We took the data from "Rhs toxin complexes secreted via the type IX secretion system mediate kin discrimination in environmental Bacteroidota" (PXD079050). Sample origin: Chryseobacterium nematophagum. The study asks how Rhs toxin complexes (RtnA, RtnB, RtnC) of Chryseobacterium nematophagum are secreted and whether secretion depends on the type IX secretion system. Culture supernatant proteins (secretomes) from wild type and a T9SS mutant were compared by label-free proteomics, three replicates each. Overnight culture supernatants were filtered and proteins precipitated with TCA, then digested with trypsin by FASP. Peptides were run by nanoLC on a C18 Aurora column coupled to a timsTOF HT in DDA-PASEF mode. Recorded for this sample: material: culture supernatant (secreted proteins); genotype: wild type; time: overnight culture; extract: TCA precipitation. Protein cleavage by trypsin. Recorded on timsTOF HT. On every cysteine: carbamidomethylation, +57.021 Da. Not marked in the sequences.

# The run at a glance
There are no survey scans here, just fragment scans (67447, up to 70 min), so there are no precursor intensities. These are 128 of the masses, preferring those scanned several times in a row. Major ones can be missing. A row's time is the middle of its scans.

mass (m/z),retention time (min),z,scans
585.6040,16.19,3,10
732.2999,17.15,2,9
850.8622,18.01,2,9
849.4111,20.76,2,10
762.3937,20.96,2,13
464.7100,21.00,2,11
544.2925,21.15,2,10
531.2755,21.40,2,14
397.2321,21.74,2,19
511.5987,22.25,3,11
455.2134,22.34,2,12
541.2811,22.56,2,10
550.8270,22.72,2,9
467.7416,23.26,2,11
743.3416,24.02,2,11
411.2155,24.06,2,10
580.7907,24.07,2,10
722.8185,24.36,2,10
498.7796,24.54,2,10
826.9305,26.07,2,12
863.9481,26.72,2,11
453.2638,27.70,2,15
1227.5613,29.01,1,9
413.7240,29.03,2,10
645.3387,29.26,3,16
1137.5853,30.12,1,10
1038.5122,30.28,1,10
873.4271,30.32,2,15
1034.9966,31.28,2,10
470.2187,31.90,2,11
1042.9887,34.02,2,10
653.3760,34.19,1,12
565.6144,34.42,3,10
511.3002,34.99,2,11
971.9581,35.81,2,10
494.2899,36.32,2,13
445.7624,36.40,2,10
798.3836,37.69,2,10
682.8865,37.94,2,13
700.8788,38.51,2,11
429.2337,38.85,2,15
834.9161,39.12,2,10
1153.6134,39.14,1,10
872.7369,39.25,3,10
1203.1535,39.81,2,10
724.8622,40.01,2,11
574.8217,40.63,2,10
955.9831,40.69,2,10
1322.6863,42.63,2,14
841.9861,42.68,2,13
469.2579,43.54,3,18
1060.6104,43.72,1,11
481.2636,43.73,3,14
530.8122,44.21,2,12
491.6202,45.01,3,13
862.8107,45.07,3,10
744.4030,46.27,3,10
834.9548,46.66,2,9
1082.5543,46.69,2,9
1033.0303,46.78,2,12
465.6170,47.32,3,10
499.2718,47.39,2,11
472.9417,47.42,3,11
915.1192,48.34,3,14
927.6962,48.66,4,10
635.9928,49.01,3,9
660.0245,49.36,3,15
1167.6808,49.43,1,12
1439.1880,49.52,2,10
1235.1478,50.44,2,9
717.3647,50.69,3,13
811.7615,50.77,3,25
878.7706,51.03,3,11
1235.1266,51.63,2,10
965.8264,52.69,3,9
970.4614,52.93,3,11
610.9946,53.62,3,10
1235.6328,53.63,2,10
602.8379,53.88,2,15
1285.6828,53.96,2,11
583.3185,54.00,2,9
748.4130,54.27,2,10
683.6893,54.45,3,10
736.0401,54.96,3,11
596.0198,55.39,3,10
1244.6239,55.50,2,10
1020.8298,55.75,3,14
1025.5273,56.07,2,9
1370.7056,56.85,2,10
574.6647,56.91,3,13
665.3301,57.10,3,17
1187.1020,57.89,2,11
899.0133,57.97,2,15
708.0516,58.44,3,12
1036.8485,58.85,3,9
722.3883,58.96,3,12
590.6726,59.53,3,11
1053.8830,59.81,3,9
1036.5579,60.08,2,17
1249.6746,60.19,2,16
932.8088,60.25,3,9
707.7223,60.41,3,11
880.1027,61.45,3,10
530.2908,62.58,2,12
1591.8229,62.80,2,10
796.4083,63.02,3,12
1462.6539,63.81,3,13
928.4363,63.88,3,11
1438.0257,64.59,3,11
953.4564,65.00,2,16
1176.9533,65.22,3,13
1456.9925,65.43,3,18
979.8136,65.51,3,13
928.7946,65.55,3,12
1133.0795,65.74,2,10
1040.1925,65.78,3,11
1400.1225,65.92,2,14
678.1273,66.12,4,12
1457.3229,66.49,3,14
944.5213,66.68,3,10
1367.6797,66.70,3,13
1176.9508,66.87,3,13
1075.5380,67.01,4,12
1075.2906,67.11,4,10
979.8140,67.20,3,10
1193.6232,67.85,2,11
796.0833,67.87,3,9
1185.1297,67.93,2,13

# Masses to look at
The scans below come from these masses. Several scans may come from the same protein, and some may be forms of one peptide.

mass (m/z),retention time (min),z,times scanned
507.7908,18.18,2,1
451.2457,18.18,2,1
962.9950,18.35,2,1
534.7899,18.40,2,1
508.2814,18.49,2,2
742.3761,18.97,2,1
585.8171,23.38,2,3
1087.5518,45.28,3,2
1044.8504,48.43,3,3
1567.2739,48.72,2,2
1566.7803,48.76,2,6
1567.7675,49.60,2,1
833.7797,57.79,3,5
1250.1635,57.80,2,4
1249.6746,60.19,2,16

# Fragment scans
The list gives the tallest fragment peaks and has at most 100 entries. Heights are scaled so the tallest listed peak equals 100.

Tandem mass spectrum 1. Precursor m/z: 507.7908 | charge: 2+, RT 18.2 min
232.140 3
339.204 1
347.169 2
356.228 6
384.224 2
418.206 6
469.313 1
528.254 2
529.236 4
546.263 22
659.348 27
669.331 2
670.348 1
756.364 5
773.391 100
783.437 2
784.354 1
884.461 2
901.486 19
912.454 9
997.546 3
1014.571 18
Fragment ions: [(232.140, "y2"), (339.204, "b3-NH3"), (347.169, "y3"), (356.228, "b3"), (418.206, "y4"), (469.313, "b4"), (528.254, "y5-H2O"), (529.236, "y5-NH3"), (546.263, "y5"), (659.348, "y6"), (756.364, "y7-NH3"), (773.391, "y7"), (783.437, "b7"), (884.461, "y8-NH3"), (901.486, "y8"), (1014.571, "prec")]
Interpretation: LKNIQADGR
How sure: secure, 99%
From: RHS repeat protein (D1632_15390, A0A3M7L862)

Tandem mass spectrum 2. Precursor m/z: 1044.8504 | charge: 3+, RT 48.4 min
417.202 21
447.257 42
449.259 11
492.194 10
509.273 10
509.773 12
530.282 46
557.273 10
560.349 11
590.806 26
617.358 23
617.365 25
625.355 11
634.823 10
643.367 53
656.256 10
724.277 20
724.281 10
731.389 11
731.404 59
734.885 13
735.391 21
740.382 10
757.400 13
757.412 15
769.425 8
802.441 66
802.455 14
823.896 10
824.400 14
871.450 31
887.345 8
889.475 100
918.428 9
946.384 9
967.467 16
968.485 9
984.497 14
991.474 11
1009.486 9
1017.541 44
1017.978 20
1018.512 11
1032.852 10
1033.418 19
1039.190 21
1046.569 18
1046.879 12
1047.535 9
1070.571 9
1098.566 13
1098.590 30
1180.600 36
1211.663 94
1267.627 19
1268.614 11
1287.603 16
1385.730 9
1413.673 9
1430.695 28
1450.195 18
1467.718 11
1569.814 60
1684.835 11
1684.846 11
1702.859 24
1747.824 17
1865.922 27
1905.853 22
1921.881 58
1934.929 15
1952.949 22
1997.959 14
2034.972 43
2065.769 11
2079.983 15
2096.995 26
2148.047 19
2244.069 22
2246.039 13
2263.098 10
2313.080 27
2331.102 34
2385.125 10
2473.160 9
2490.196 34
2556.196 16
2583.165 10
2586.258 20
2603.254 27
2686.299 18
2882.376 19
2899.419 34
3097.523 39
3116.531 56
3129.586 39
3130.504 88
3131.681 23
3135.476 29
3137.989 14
Fragment ions: [(417.202, "b4"), (447.257, "y4"), (509.273, "y10++"), (509.773, "y10++ iso1"), (530.282, "b5"), (560.349, "y5"), (590.806, "y11++"), (617.365, "y6"), (625.355, "b6-H2O"), (643.367, "b6"), (731.404, "y7"), (740.382, "b7-NH3"), (757.412, "b7"), (802.441, "y8"), (823.896, "y15++"), (824.400, "y15++ iso1"), (871.450, "b8"), (889.475, "y9"), (968.485, "b9-NH3"), (1009.486, "y19-NH3++"), (1017.541, "y10"), (1017.978, "y19++"), (1039.190, "prec-NH3+++"), (1098.590, "b10"), (1180.600, "y11"), (1211.663, "b11"), (1267.627, "y12"), (1385.730, "b13"), (1413.673, "y13-NH3"), (1430.695, "y13"), (1569.814, "b15-H2O"), (1684.835, "b16-H2O"), (1702.859, "b16"), (1747.824, "y16"), (1865.922, "b17"), (1921.881, "y18"), (1934.929, "b18-H2O"), (1952.949, "b18"), (2034.972, "y19"), (2148.047, "y20"), (2244.069, "b20"), (2313.080, "b21-H2O"), (2331.102, "b21"), (2385.125, "b22-NH3"), (2473.160, "y23-NH3"), (2490.196, "y23"), (2556.196, "b24-NH3"), (2586.258, "y24-NH3"), (2603.254, "y24"), (2686.299, "b25"), (2882.376, "b27-NH3"), (2899.419, "b27")]
Interpretation: VTSEILNNNLISSTTDYSYQSANGLNVSK
How sure: secure, 99%
From: RHS repeat protein (D1632_15390, A0A3M7L862)

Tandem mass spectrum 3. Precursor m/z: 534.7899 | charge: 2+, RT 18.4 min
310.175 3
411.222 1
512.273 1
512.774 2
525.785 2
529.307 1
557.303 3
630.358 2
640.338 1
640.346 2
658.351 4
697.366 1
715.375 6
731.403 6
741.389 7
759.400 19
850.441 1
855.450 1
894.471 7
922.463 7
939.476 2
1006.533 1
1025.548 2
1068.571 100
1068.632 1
Fragment ions: [(310.175, "y2"), (411.222, "y3"), (512.273, "y4"), (525.785, "prec-H2O++"), (529.307, "a5"), (557.303, "b5"), (630.358, "a6"), (640.338, "b6-H2O"), (658.351, "b6"), (731.403, "a7"), (741.389, "b7-H2O"), (759.400, "b7"), (855.450, "y7"), (894.471, "a8"), (922.463, "b8"), (1068.571, "prec")]
Interpretation: GRITETTYK
How sure: secure, 99%
From: RHS repeat protein (D1632_15390, A0A3M7L862)

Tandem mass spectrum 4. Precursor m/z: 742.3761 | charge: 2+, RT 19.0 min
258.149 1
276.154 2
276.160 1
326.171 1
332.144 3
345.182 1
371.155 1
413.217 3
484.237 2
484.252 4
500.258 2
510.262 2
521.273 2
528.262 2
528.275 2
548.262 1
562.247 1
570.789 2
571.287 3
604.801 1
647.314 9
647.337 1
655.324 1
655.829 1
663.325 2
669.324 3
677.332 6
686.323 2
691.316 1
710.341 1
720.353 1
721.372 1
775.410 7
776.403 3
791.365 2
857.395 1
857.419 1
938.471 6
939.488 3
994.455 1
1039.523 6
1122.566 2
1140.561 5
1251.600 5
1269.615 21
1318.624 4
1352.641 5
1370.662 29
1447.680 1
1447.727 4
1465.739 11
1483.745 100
Fragment ions: [(276.154, "y2"), (326.171, "b3-H2O"), (332.144, "internal TET"), (413.217, "y3"), (484.252, "y4"), (528.262, "b5-H2O"), (570.789, "y9++"), (571.287, "y9++ iso1"), (604.801, "b10++"), (647.314, "y5"), (669.324, "b11++"), (775.410, "y6"), (938.471, "y7"), (1039.523, "y8"), (1122.566, "y9-H2O"), (1140.561, "y9"), (1251.600, "y10-H2O"), (1269.615, "y10"), (1352.641, "y11-H2O"), (1370.662, "y11"), (1483.745, "prec")]
Interpretation: ITETTYKYAHEK
How sure: secure, 99%
From: RHS repeat protein (D1632_15390, A0A3M7L862)

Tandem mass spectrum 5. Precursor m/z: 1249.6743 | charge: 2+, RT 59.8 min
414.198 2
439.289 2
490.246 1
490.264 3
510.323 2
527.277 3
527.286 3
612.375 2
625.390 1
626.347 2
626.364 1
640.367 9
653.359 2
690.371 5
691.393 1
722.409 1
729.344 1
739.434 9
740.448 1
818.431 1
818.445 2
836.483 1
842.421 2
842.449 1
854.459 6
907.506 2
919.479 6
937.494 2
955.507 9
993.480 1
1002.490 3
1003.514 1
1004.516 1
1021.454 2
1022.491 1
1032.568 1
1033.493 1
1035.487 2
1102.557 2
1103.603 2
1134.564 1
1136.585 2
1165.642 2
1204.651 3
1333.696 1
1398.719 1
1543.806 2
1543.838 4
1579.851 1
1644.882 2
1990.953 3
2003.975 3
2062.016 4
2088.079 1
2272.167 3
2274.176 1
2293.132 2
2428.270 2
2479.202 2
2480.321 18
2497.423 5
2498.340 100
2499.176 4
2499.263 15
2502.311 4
Fragment ions: [(414.198, "internal INAN[Deamidated]"), (490.264, "y5"), (527.286, "b5"), (612.375, "a6"), (640.367, "b6"), (690.371, "y7"), (722.409, "b7-NH3"), (739.434, "b7"), (818.431, "y8"), (854.459, "b8"), (919.479, "y9"), (937.494, "b9-H2O"), (955.507, "b9"), (1032.568, "y10"), (1103.603, "y11"), (1136.585, "y22++"), (1165.642, "b11"), (1204.651, "y12"), (1333.696, "y13"), (1543.838, "y15"), (1579.851, "b15"), (1644.882, "y16"), (2272.167, "y22"), (2498.340, "prec")]
Interpretation: LINAN[Deamidated]IVDTPLETAITQTVNGTAK
How sure: uncertain, 50%
Competing matches: LIN[Deamidated]ANIVDTPLETAITQTVNGTAK [uncertain, 45%]
From: RHS repeat protein (D1632_15390, A0A3M7L862)

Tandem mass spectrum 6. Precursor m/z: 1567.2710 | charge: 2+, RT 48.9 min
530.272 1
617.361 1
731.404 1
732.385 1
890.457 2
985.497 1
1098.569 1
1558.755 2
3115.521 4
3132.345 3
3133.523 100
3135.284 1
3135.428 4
Relative to scan 2, this peptide measures about 1.00 Da heavier. The peaks in common include that scan's b5, b10 and y6. Shifted by that mass: that scan's y7 to 732.385, y9 to 890.457.
Fragment ions: [(530.272, "b5"), (617.361, "y6"), (732.385, "y7"), (890.457, "y9"), (985.497, "b9"), (1098.569, "b10"), (1558.755, "prec-NH3++"), (3133.523, "prec")]
Interpretation: VTSEILNNNLISSTTDYSYQSAN[Deamidated]GLNVSK
How sure: uncertain, 55%
From: RHS repeat protein (D1632_15390, A0A3M7L862), if the peptide is right

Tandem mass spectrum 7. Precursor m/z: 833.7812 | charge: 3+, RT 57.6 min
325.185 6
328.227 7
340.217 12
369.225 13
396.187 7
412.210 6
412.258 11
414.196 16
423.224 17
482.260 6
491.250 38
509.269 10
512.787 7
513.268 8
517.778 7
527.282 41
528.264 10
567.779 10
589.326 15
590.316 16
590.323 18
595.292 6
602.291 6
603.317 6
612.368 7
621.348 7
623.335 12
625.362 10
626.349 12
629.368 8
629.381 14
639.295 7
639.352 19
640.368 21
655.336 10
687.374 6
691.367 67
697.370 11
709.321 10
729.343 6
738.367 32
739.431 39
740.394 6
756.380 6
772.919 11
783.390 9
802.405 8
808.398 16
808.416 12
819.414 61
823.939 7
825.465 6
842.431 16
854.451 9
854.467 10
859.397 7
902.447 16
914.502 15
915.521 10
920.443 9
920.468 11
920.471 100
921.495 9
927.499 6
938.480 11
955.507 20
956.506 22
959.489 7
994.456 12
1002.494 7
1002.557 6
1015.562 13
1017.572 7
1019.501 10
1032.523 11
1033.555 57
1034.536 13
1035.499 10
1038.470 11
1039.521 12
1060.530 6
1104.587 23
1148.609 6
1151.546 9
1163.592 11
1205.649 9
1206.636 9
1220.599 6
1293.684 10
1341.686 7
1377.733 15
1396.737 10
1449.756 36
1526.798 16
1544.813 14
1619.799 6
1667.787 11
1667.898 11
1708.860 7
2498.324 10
Fragment ions: [(412.258, "b4"), (414.196, "internal INAN[Deamidated]"), (491.250, "y5"), (509.269, "b5-H2O"), (527.282, "b5"), (590.316, "y6"), (603.317, "y12++"), (623.335, "b6-NH3"), (640.368, "b6"), (691.367, "y7"), (739.431, "b7"), (772.919, "y15++"), (802.405, "y8-NH3"), (819.414, "y8"), (854.467, "b8"), (902.447, "y9-H2O"), (920.468, "y9"), (921.495, "y18-H2O++"), (938.480, "b9-NH3"), (955.507, "b9"), (956.506, "b9 iso1"), (1015.562, "y10-H2O"), (1033.555, "y10"), (1034.536, "b10-H2O"), (1104.587, "y11"), (1148.609, "b11-NH3"), (1205.649, "y12"), (1377.733, "b13-H2O"), (1449.756, "b14-NH3"), (1526.798, "y15-H2O"), (1544.813, "y15")]
Interpretation: LINAN[Deamidated]IVDTPLETAITQTVN[Deamidated]GTAK
How sure: probable, 85%
Competing matches: LIN[Deamidated]ANIVDTPLETAITQTVN[Deamidated]GTAK [outside chance, 10%]
From: RHS repeat protein (D1632_15390, A0A3M7L862)

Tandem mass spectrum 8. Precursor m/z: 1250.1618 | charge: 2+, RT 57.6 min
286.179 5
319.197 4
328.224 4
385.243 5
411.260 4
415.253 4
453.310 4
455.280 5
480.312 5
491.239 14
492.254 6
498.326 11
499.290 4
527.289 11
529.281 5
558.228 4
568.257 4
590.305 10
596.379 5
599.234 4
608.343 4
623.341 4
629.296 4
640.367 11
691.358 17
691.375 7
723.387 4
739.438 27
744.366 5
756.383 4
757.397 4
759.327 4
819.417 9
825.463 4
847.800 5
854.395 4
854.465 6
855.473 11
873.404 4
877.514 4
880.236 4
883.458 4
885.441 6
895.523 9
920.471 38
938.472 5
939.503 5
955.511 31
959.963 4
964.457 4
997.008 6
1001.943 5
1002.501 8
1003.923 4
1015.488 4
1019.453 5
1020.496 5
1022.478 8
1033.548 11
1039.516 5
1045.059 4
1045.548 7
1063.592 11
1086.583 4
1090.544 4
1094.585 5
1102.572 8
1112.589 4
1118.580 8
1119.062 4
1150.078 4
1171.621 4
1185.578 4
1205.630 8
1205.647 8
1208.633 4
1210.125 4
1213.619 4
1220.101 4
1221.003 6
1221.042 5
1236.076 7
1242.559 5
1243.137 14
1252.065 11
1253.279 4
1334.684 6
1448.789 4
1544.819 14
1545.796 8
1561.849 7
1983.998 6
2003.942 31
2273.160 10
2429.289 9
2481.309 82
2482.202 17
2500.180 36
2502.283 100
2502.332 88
Same neutral mass as scan 7, at another charge and at about the same time. A modification may sit on another residue here, which would move the fragments between the two sites. Shared peaks include that scan's y5, y6, y7, y8, y9, y10, y12 and y15.
Fragment ions: [(319.197, "y3"), (491.239, "y5"), (499.290, "a5"), (527.289, "b5"), (590.305, "y6"), (623.341, "b6-NH3"), (640.367, "b6"), (691.358, "y7"), (739.438, "b7"), (819.417, "y8"), (854.465, "b8"), (920.471, "y9"), (938.472, "b9-NH3"), (955.511, "b9"), (1033.548, "y10"), (1086.583, "y11-H2O"), (1205.630, "y12"), (1334.684, "y13"), (1448.789, "b14-H2O"), (1544.819, "y15"), (1561.849, "b15-H2O"), (2273.160, "y22")]
Interpretation: LIN[Deamidated]ANIVDTPLETAITQTVN[Deamidated]GTAK
How sure: uncertain, 50%
Competing matches: LINAN[Deamidated]IVDTPLETAITQTVN[Deamidated]GTAK [uncertain, 45%]
From: RHS repeat protein (D1632_15390, A0A3M7L862)

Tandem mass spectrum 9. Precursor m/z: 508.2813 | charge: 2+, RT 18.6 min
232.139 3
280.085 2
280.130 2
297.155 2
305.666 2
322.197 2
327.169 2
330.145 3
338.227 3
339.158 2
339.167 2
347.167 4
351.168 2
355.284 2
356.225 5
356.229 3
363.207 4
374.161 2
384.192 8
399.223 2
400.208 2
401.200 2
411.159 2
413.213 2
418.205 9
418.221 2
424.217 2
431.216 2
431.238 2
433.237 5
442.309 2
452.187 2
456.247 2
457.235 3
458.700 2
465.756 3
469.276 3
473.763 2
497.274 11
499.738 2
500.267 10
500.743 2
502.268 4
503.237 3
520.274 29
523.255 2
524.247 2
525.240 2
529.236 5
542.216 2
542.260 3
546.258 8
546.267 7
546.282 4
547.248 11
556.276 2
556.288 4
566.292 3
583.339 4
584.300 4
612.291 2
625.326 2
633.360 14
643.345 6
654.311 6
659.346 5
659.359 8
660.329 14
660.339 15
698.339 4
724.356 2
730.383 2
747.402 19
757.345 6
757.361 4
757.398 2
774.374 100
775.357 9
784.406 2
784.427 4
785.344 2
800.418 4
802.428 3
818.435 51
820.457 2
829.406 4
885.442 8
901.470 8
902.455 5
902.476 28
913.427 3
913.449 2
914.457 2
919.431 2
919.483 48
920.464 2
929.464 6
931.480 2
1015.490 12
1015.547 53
Against scan 1, the neutral mass is about 0.98 Da heavier. Shared peaks include scan 1's b3, y2, y3 and y4. Shifted by that mass: scan 1's b7 to 784.427, y5 to 547.248, y6 to 660.329, y7 to 774.374, y8 to 902.476.
Fragment ions: [(232.139, "y2"), (347.167, "y3"), (356.229, "b3"), (418.205, "y4"), (529.236, "y5-H2O"), (547.248, "y5"), (660.329, "y6"), (757.345, "y7-NH3"), (774.374, "y7"), (784.427, "b7"), (885.442, "y8-NH3"), (902.476, "y8")]
Interpretation: LKNIQ[Deamidated]ADGR
How sure: secure, 98%
From: RHS repeat protein (D1632_15390, A0A3M7L862)

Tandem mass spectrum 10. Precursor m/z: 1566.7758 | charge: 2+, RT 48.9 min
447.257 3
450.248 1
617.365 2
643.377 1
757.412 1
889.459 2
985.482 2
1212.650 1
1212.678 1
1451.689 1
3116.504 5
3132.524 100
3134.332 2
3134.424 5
Same neutral mass as scan 2, in a different charge state and at about the same time. The peaks in common include that scan's b6, b7, y4, y6 and y9.
Fragment ions: [(447.257, "y4"), (617.365, "y6"), (643.377, "b6"), (757.412, "b7"), (889.459, "y9"), (985.482, "b9"), (3132.524, "prec")]
Interpretation: VTSEILNNNLISSTTDYSYQSANGLNVSK
How sure: uncertain, 60%
From: RHS repeat protein (D1632_15390, A0A3M7L862), if the peptide is right

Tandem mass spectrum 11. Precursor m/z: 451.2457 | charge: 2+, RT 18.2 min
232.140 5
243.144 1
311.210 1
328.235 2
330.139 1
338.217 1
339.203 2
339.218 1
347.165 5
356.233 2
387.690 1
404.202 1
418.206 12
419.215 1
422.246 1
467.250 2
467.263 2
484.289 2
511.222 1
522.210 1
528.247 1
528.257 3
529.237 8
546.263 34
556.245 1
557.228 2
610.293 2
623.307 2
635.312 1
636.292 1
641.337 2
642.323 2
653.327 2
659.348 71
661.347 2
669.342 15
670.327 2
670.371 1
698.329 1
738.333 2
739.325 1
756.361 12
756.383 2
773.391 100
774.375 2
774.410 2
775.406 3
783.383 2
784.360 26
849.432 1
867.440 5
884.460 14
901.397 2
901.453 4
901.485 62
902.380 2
Against scan 1, this peptide measures about 113.09 Da lighter. The peaks in common include scan 1's y2, y3, y4, y5, y6 and y7. Moved by the same mass: that scan's b3 to 243.144 (b2 here), b4 to 356.233 (b3 here).
Fragment ions: [(232.140, "y2"), (243.144, "b2"), (328.235, "a3"), (330.139, "y3-NH3"), (338.217, "b3-H2O"), (339.203, "b3-NH3"), (347.165, "y3"), (356.233, "b3"), (418.206, "y4"), (467.263, "b4-NH3"), (484.289, "b4"), (528.257, "y5-H2O"), (529.237, "y5-NH3"), (546.263, "y5"), (641.337, "y6-H2O"), (642.323, "y6-NH3"), (653.327, "b6-NH3"), (659.348, "y6"), (756.361, "y7-NH3"), (773.391, "y7"), (901.485, "prec")]
Interpretation: KNIQADGR
How sure: secure, 99%
From: RHS repeat protein (D1632_15390, A0A3M7L862)

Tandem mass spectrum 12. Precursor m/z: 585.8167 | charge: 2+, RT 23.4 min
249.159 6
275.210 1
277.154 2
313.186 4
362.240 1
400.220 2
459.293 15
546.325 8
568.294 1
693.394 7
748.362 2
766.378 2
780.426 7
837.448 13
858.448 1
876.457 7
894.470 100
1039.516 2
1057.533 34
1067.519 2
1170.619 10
Fragment ions: [(249.159, "a2"), (275.210, "y2"), (277.154, "b2"), (313.186, "internal PSK"), (362.240, "y3"), (400.220, "internal SPSK"), (459.293, "y4"), (546.325, "y5"), (693.394, "y6"), (780.426, "y7"), (837.448, "y8"), (876.457, "y9-H2O"), (894.470, "y9"), (1039.516, "y10-H2O"), (1057.533, "y10"), (1170.619, "prec")]
Interpretation: LYGGSFSPSKK
How sure: secure, 99%
From: RHS repeat protein (D1632_15390, A0A3M7L862)

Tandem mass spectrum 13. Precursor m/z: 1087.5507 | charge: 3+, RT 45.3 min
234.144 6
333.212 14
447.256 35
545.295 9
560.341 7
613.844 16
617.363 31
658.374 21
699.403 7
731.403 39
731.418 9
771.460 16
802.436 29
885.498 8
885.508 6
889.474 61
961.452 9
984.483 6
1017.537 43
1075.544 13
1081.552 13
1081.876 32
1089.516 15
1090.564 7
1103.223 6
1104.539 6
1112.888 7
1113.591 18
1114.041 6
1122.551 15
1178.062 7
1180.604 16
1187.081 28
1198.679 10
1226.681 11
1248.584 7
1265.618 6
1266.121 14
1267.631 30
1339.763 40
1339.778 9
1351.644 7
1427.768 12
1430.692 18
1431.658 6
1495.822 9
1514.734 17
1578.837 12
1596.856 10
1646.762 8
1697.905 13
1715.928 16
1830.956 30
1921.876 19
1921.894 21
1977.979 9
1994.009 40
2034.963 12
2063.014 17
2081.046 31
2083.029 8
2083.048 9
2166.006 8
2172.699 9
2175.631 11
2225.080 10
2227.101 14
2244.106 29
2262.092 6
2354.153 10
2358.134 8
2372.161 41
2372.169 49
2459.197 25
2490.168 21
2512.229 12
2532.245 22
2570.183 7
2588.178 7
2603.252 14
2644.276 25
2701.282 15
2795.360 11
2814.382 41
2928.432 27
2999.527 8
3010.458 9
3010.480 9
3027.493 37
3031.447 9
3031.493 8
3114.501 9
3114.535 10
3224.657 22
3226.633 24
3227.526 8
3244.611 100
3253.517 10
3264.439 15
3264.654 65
Compared with scan 2, this peptide measures about 128.10 Da heavier. The peaks in common include scan 2's y10, y11, y12, y13, y18, y19, y23 and y24. Shifted by that mass: that scan's b4 to 545.295 (b5 here), b5 to 658.374 (b6 here), b6 to 771.460 (b7 here), b7 to 885.508 (b8 here), b10 to 1226.681 (b11 here).
Fragment ions: [(234.144, "y2"), (333.212, "y3"), (447.256, "y4"), (545.295, "b5"), (560.341, "y5"), (613.844, "b11++"), (617.363, "y6"), (658.374, "b6"), (731.403, "y7"), (771.460, "b7"), (802.436, "y8"), (885.508, "b8"), (889.474, "y9"), (961.452, "y18++"), (1017.537, "y10"), (1081.552, "prec-H2O+++"), (1081.876, "prec-NH3+++"), (1113.591, "b10"), (1114.041, "b20-NH3++"), (1122.551, "b20++"), (1178.062, "b21-NH3++"), (1180.604, "y11"), (1198.679, "a11"), (1226.681, "b11"), (1265.618, "b23++"), (1266.121, "b23++ iso1"), (1267.631, "y12"), (1339.763, "b12"), (1430.692, "y13"), (1495.822, "b14-H2O"), (1596.856, "b15-H2O"), (1646.762, "y15"), (1697.905, "b16-H2O"), (1715.928, "b16"), (1830.956, "b17"), (1921.876, "y18"), (1994.009, "b18"), (2034.963, "y19"), (2063.014, "b19-H2O"), (2081.046, "b19"), (2227.101, "b20-NH3"), (2244.106, "b20"), (2262.092, "y21"), (2354.153, "b21-H2O"), (2358.134, "y22-H2O"), (2372.161, "b21"), (2459.197, "b22"), (2490.168, "y23"), (2512.229, "b23-H2O"), (2603.252, "y24"), (2644.276, "b24"), (2701.282, "b25"), (2814.382, "b26"), (2928.432, "b27"), (3010.458, "b28-NH3"), (3027.493, "b28"), (3114.535, "b29")]
Interpretation: KVTSEILNNNLISSTTDYSYQSANGLNVSK
How sure: secure, 99%
From: RHS repeat protein (D1632_15390, A0A3M7L862)

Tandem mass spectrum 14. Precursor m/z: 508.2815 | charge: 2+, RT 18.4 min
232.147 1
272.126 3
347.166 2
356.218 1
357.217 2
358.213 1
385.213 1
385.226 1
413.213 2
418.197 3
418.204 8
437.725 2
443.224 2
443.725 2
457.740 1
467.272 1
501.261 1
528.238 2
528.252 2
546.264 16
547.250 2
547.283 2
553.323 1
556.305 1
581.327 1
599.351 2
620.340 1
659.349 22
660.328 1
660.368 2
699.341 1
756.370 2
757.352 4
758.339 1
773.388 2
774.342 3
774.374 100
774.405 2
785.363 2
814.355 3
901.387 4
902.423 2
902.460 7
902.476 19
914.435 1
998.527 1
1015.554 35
The same precursor as scan 9 and at about the same time. A modification may sit on another residue here, which would move the fragments between the two sites. The peaks in common include that scan's y3, y4, y7 and y8.
Fragment ions: [(347.166, "y3"), (357.217, "b3"), (418.204, "y4"), (443.224, "y8-NH3++"), (443.725, "y8-NH3++ iso1"), (528.252, "y5-H2O"), (546.264, "y5"), (581.327, "b5-NH3"), (659.349, "y6"), (756.370, "y7-H2O"), (757.352, "y7-NH3"), (774.374, "y7"), (902.476, "y8"), (1015.554, "prec")]
Interpretation: LKN[Deamidated]IQADGR
How sure: secure, 99%
From: RHS repeat protein (D1632_15390, A0A3M7L862)

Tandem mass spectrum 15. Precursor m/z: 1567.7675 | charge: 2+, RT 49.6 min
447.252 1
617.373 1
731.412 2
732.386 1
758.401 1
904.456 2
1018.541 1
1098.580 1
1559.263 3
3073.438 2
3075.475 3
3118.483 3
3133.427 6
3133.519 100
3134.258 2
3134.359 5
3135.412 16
Fragment ions: [(447.252, "y4"), (617.373, "y6"), (732.386, "y7"), (1098.580, "b10"), (1559.263, "prec-NH3++")]
Interpretation: VTSEILNNNLISSTTDYSYQ[Deamidated]SAN[Deamidated]GLNVSK
How sure: uncertain, 45%
Competing matches: VTSEILN[Deamidated]NNLISSTTDYSYQSAN[Deamidated]GLNVSK [outside chance, 5%]
From: RHS repeat protein (D1632_15390, A0A3M7L862), if the peptide is right

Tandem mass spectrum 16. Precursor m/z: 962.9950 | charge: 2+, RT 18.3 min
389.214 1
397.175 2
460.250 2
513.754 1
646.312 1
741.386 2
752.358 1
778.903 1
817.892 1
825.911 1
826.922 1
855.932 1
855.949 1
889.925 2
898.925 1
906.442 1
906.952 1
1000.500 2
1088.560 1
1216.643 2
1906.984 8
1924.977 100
Relative to scan 4, this peptide measures about 441.24 Da heavier. Moved by the same mass, divided by the ion's charge: that scan's b11++ to 889.925 (b15++ here), y5 to 1088.560 (y9 here), y6 to 1216.643 (y10 here).
Fragment ions: [(389.214, "y3"), (460.250, "y4"), (825.911, "b14++"), (855.932, "y14++"), (889.925, "b15++"), (906.442, "y15++"), (906.952, "y15++ iso1"), (1000.500, "b8"), (1088.560, "y9"), (1216.643, "y10"), (1924.977, "prec")]
Interpretation: ITETTYKYAHEKANQK
How sure: probable, 90%
From: RHS repeat protein (D1632_15390, A0A3M7L862)

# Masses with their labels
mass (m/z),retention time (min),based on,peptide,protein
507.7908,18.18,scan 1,LKNIQADGR,RHS repeat protein (A0A3M7L862)
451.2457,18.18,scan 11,KNIQADGR,RHS repeat protein (A0A3M7L862)
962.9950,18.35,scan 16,ITETTYKYAHEKANQK,RHS repeat protein (A0A3M7L862)
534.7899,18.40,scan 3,GRITETTYK,RHS repeat protein (A0A3M7L862)
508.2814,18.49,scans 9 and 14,LKN[Deamidated]IQADGR,RHS repeat protein (A0A3M7L862)
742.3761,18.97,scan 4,ITETTYKYAHEK,RHS repeat protein (A0A3M7L862)
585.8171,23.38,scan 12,LYGGSFSPSKK,RHS repeat protein (A0A3M7L862)
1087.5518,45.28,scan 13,KVTSEILNNNLISSTTDYSYQSANGLNVSK,RHS repeat protein (A0A3M7L862)
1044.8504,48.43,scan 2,VTSEILNNNLISSTTDYSYQSANGLNVSK,RHS repeat protein (A0A3M7L862)
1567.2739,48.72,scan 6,VTSEILNNNLISSTTDYSYQSAN[Deamidated]GLNVSK (uncertain),"RHS repeat protein (A0A3M7L862), if the peptide is right"
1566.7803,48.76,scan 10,VTSEILNNNLISSTTDYSYQSANGLNVSK (uncertain),"RHS repeat protein (A0A3M7L862), if the peptide is right"
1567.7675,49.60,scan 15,VTSEILNNNLISSTTDYSYQ[Deamidated]SAN[Deamidated]GLNVSK (only a guess),"RHS repeat protein (A0A3M7L862), if the peptide is right"
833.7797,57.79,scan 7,LINAN[Deamidated]IVDTPLETAITQTVN[Deamidated]GTAK (site uncertain),RHS repeat protein (A0A3M7L862)
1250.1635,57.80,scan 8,LIN[Deamidated]ANIVDTPLETAITQTVN[Deamidated]GTAK (site uncertain),RHS repeat protein (A0A3M7L862)
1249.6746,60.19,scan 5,LINAN[Deamidated]IVDTPLETAITQTVNGTAK (site uncertain),RHS repeat protein (A0A3M7L862)

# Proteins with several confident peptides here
- Scans 1, 2, 3, 4, 5, 7, 8, 9, 11, 12, 13, 14 and 16: 9 peptides of RHS repeat protein (D1632_15390, A0A3M7L862). These scans cover residues 752-840 of its 1014 residues. Scans 6, 10 and 15 may belong here too.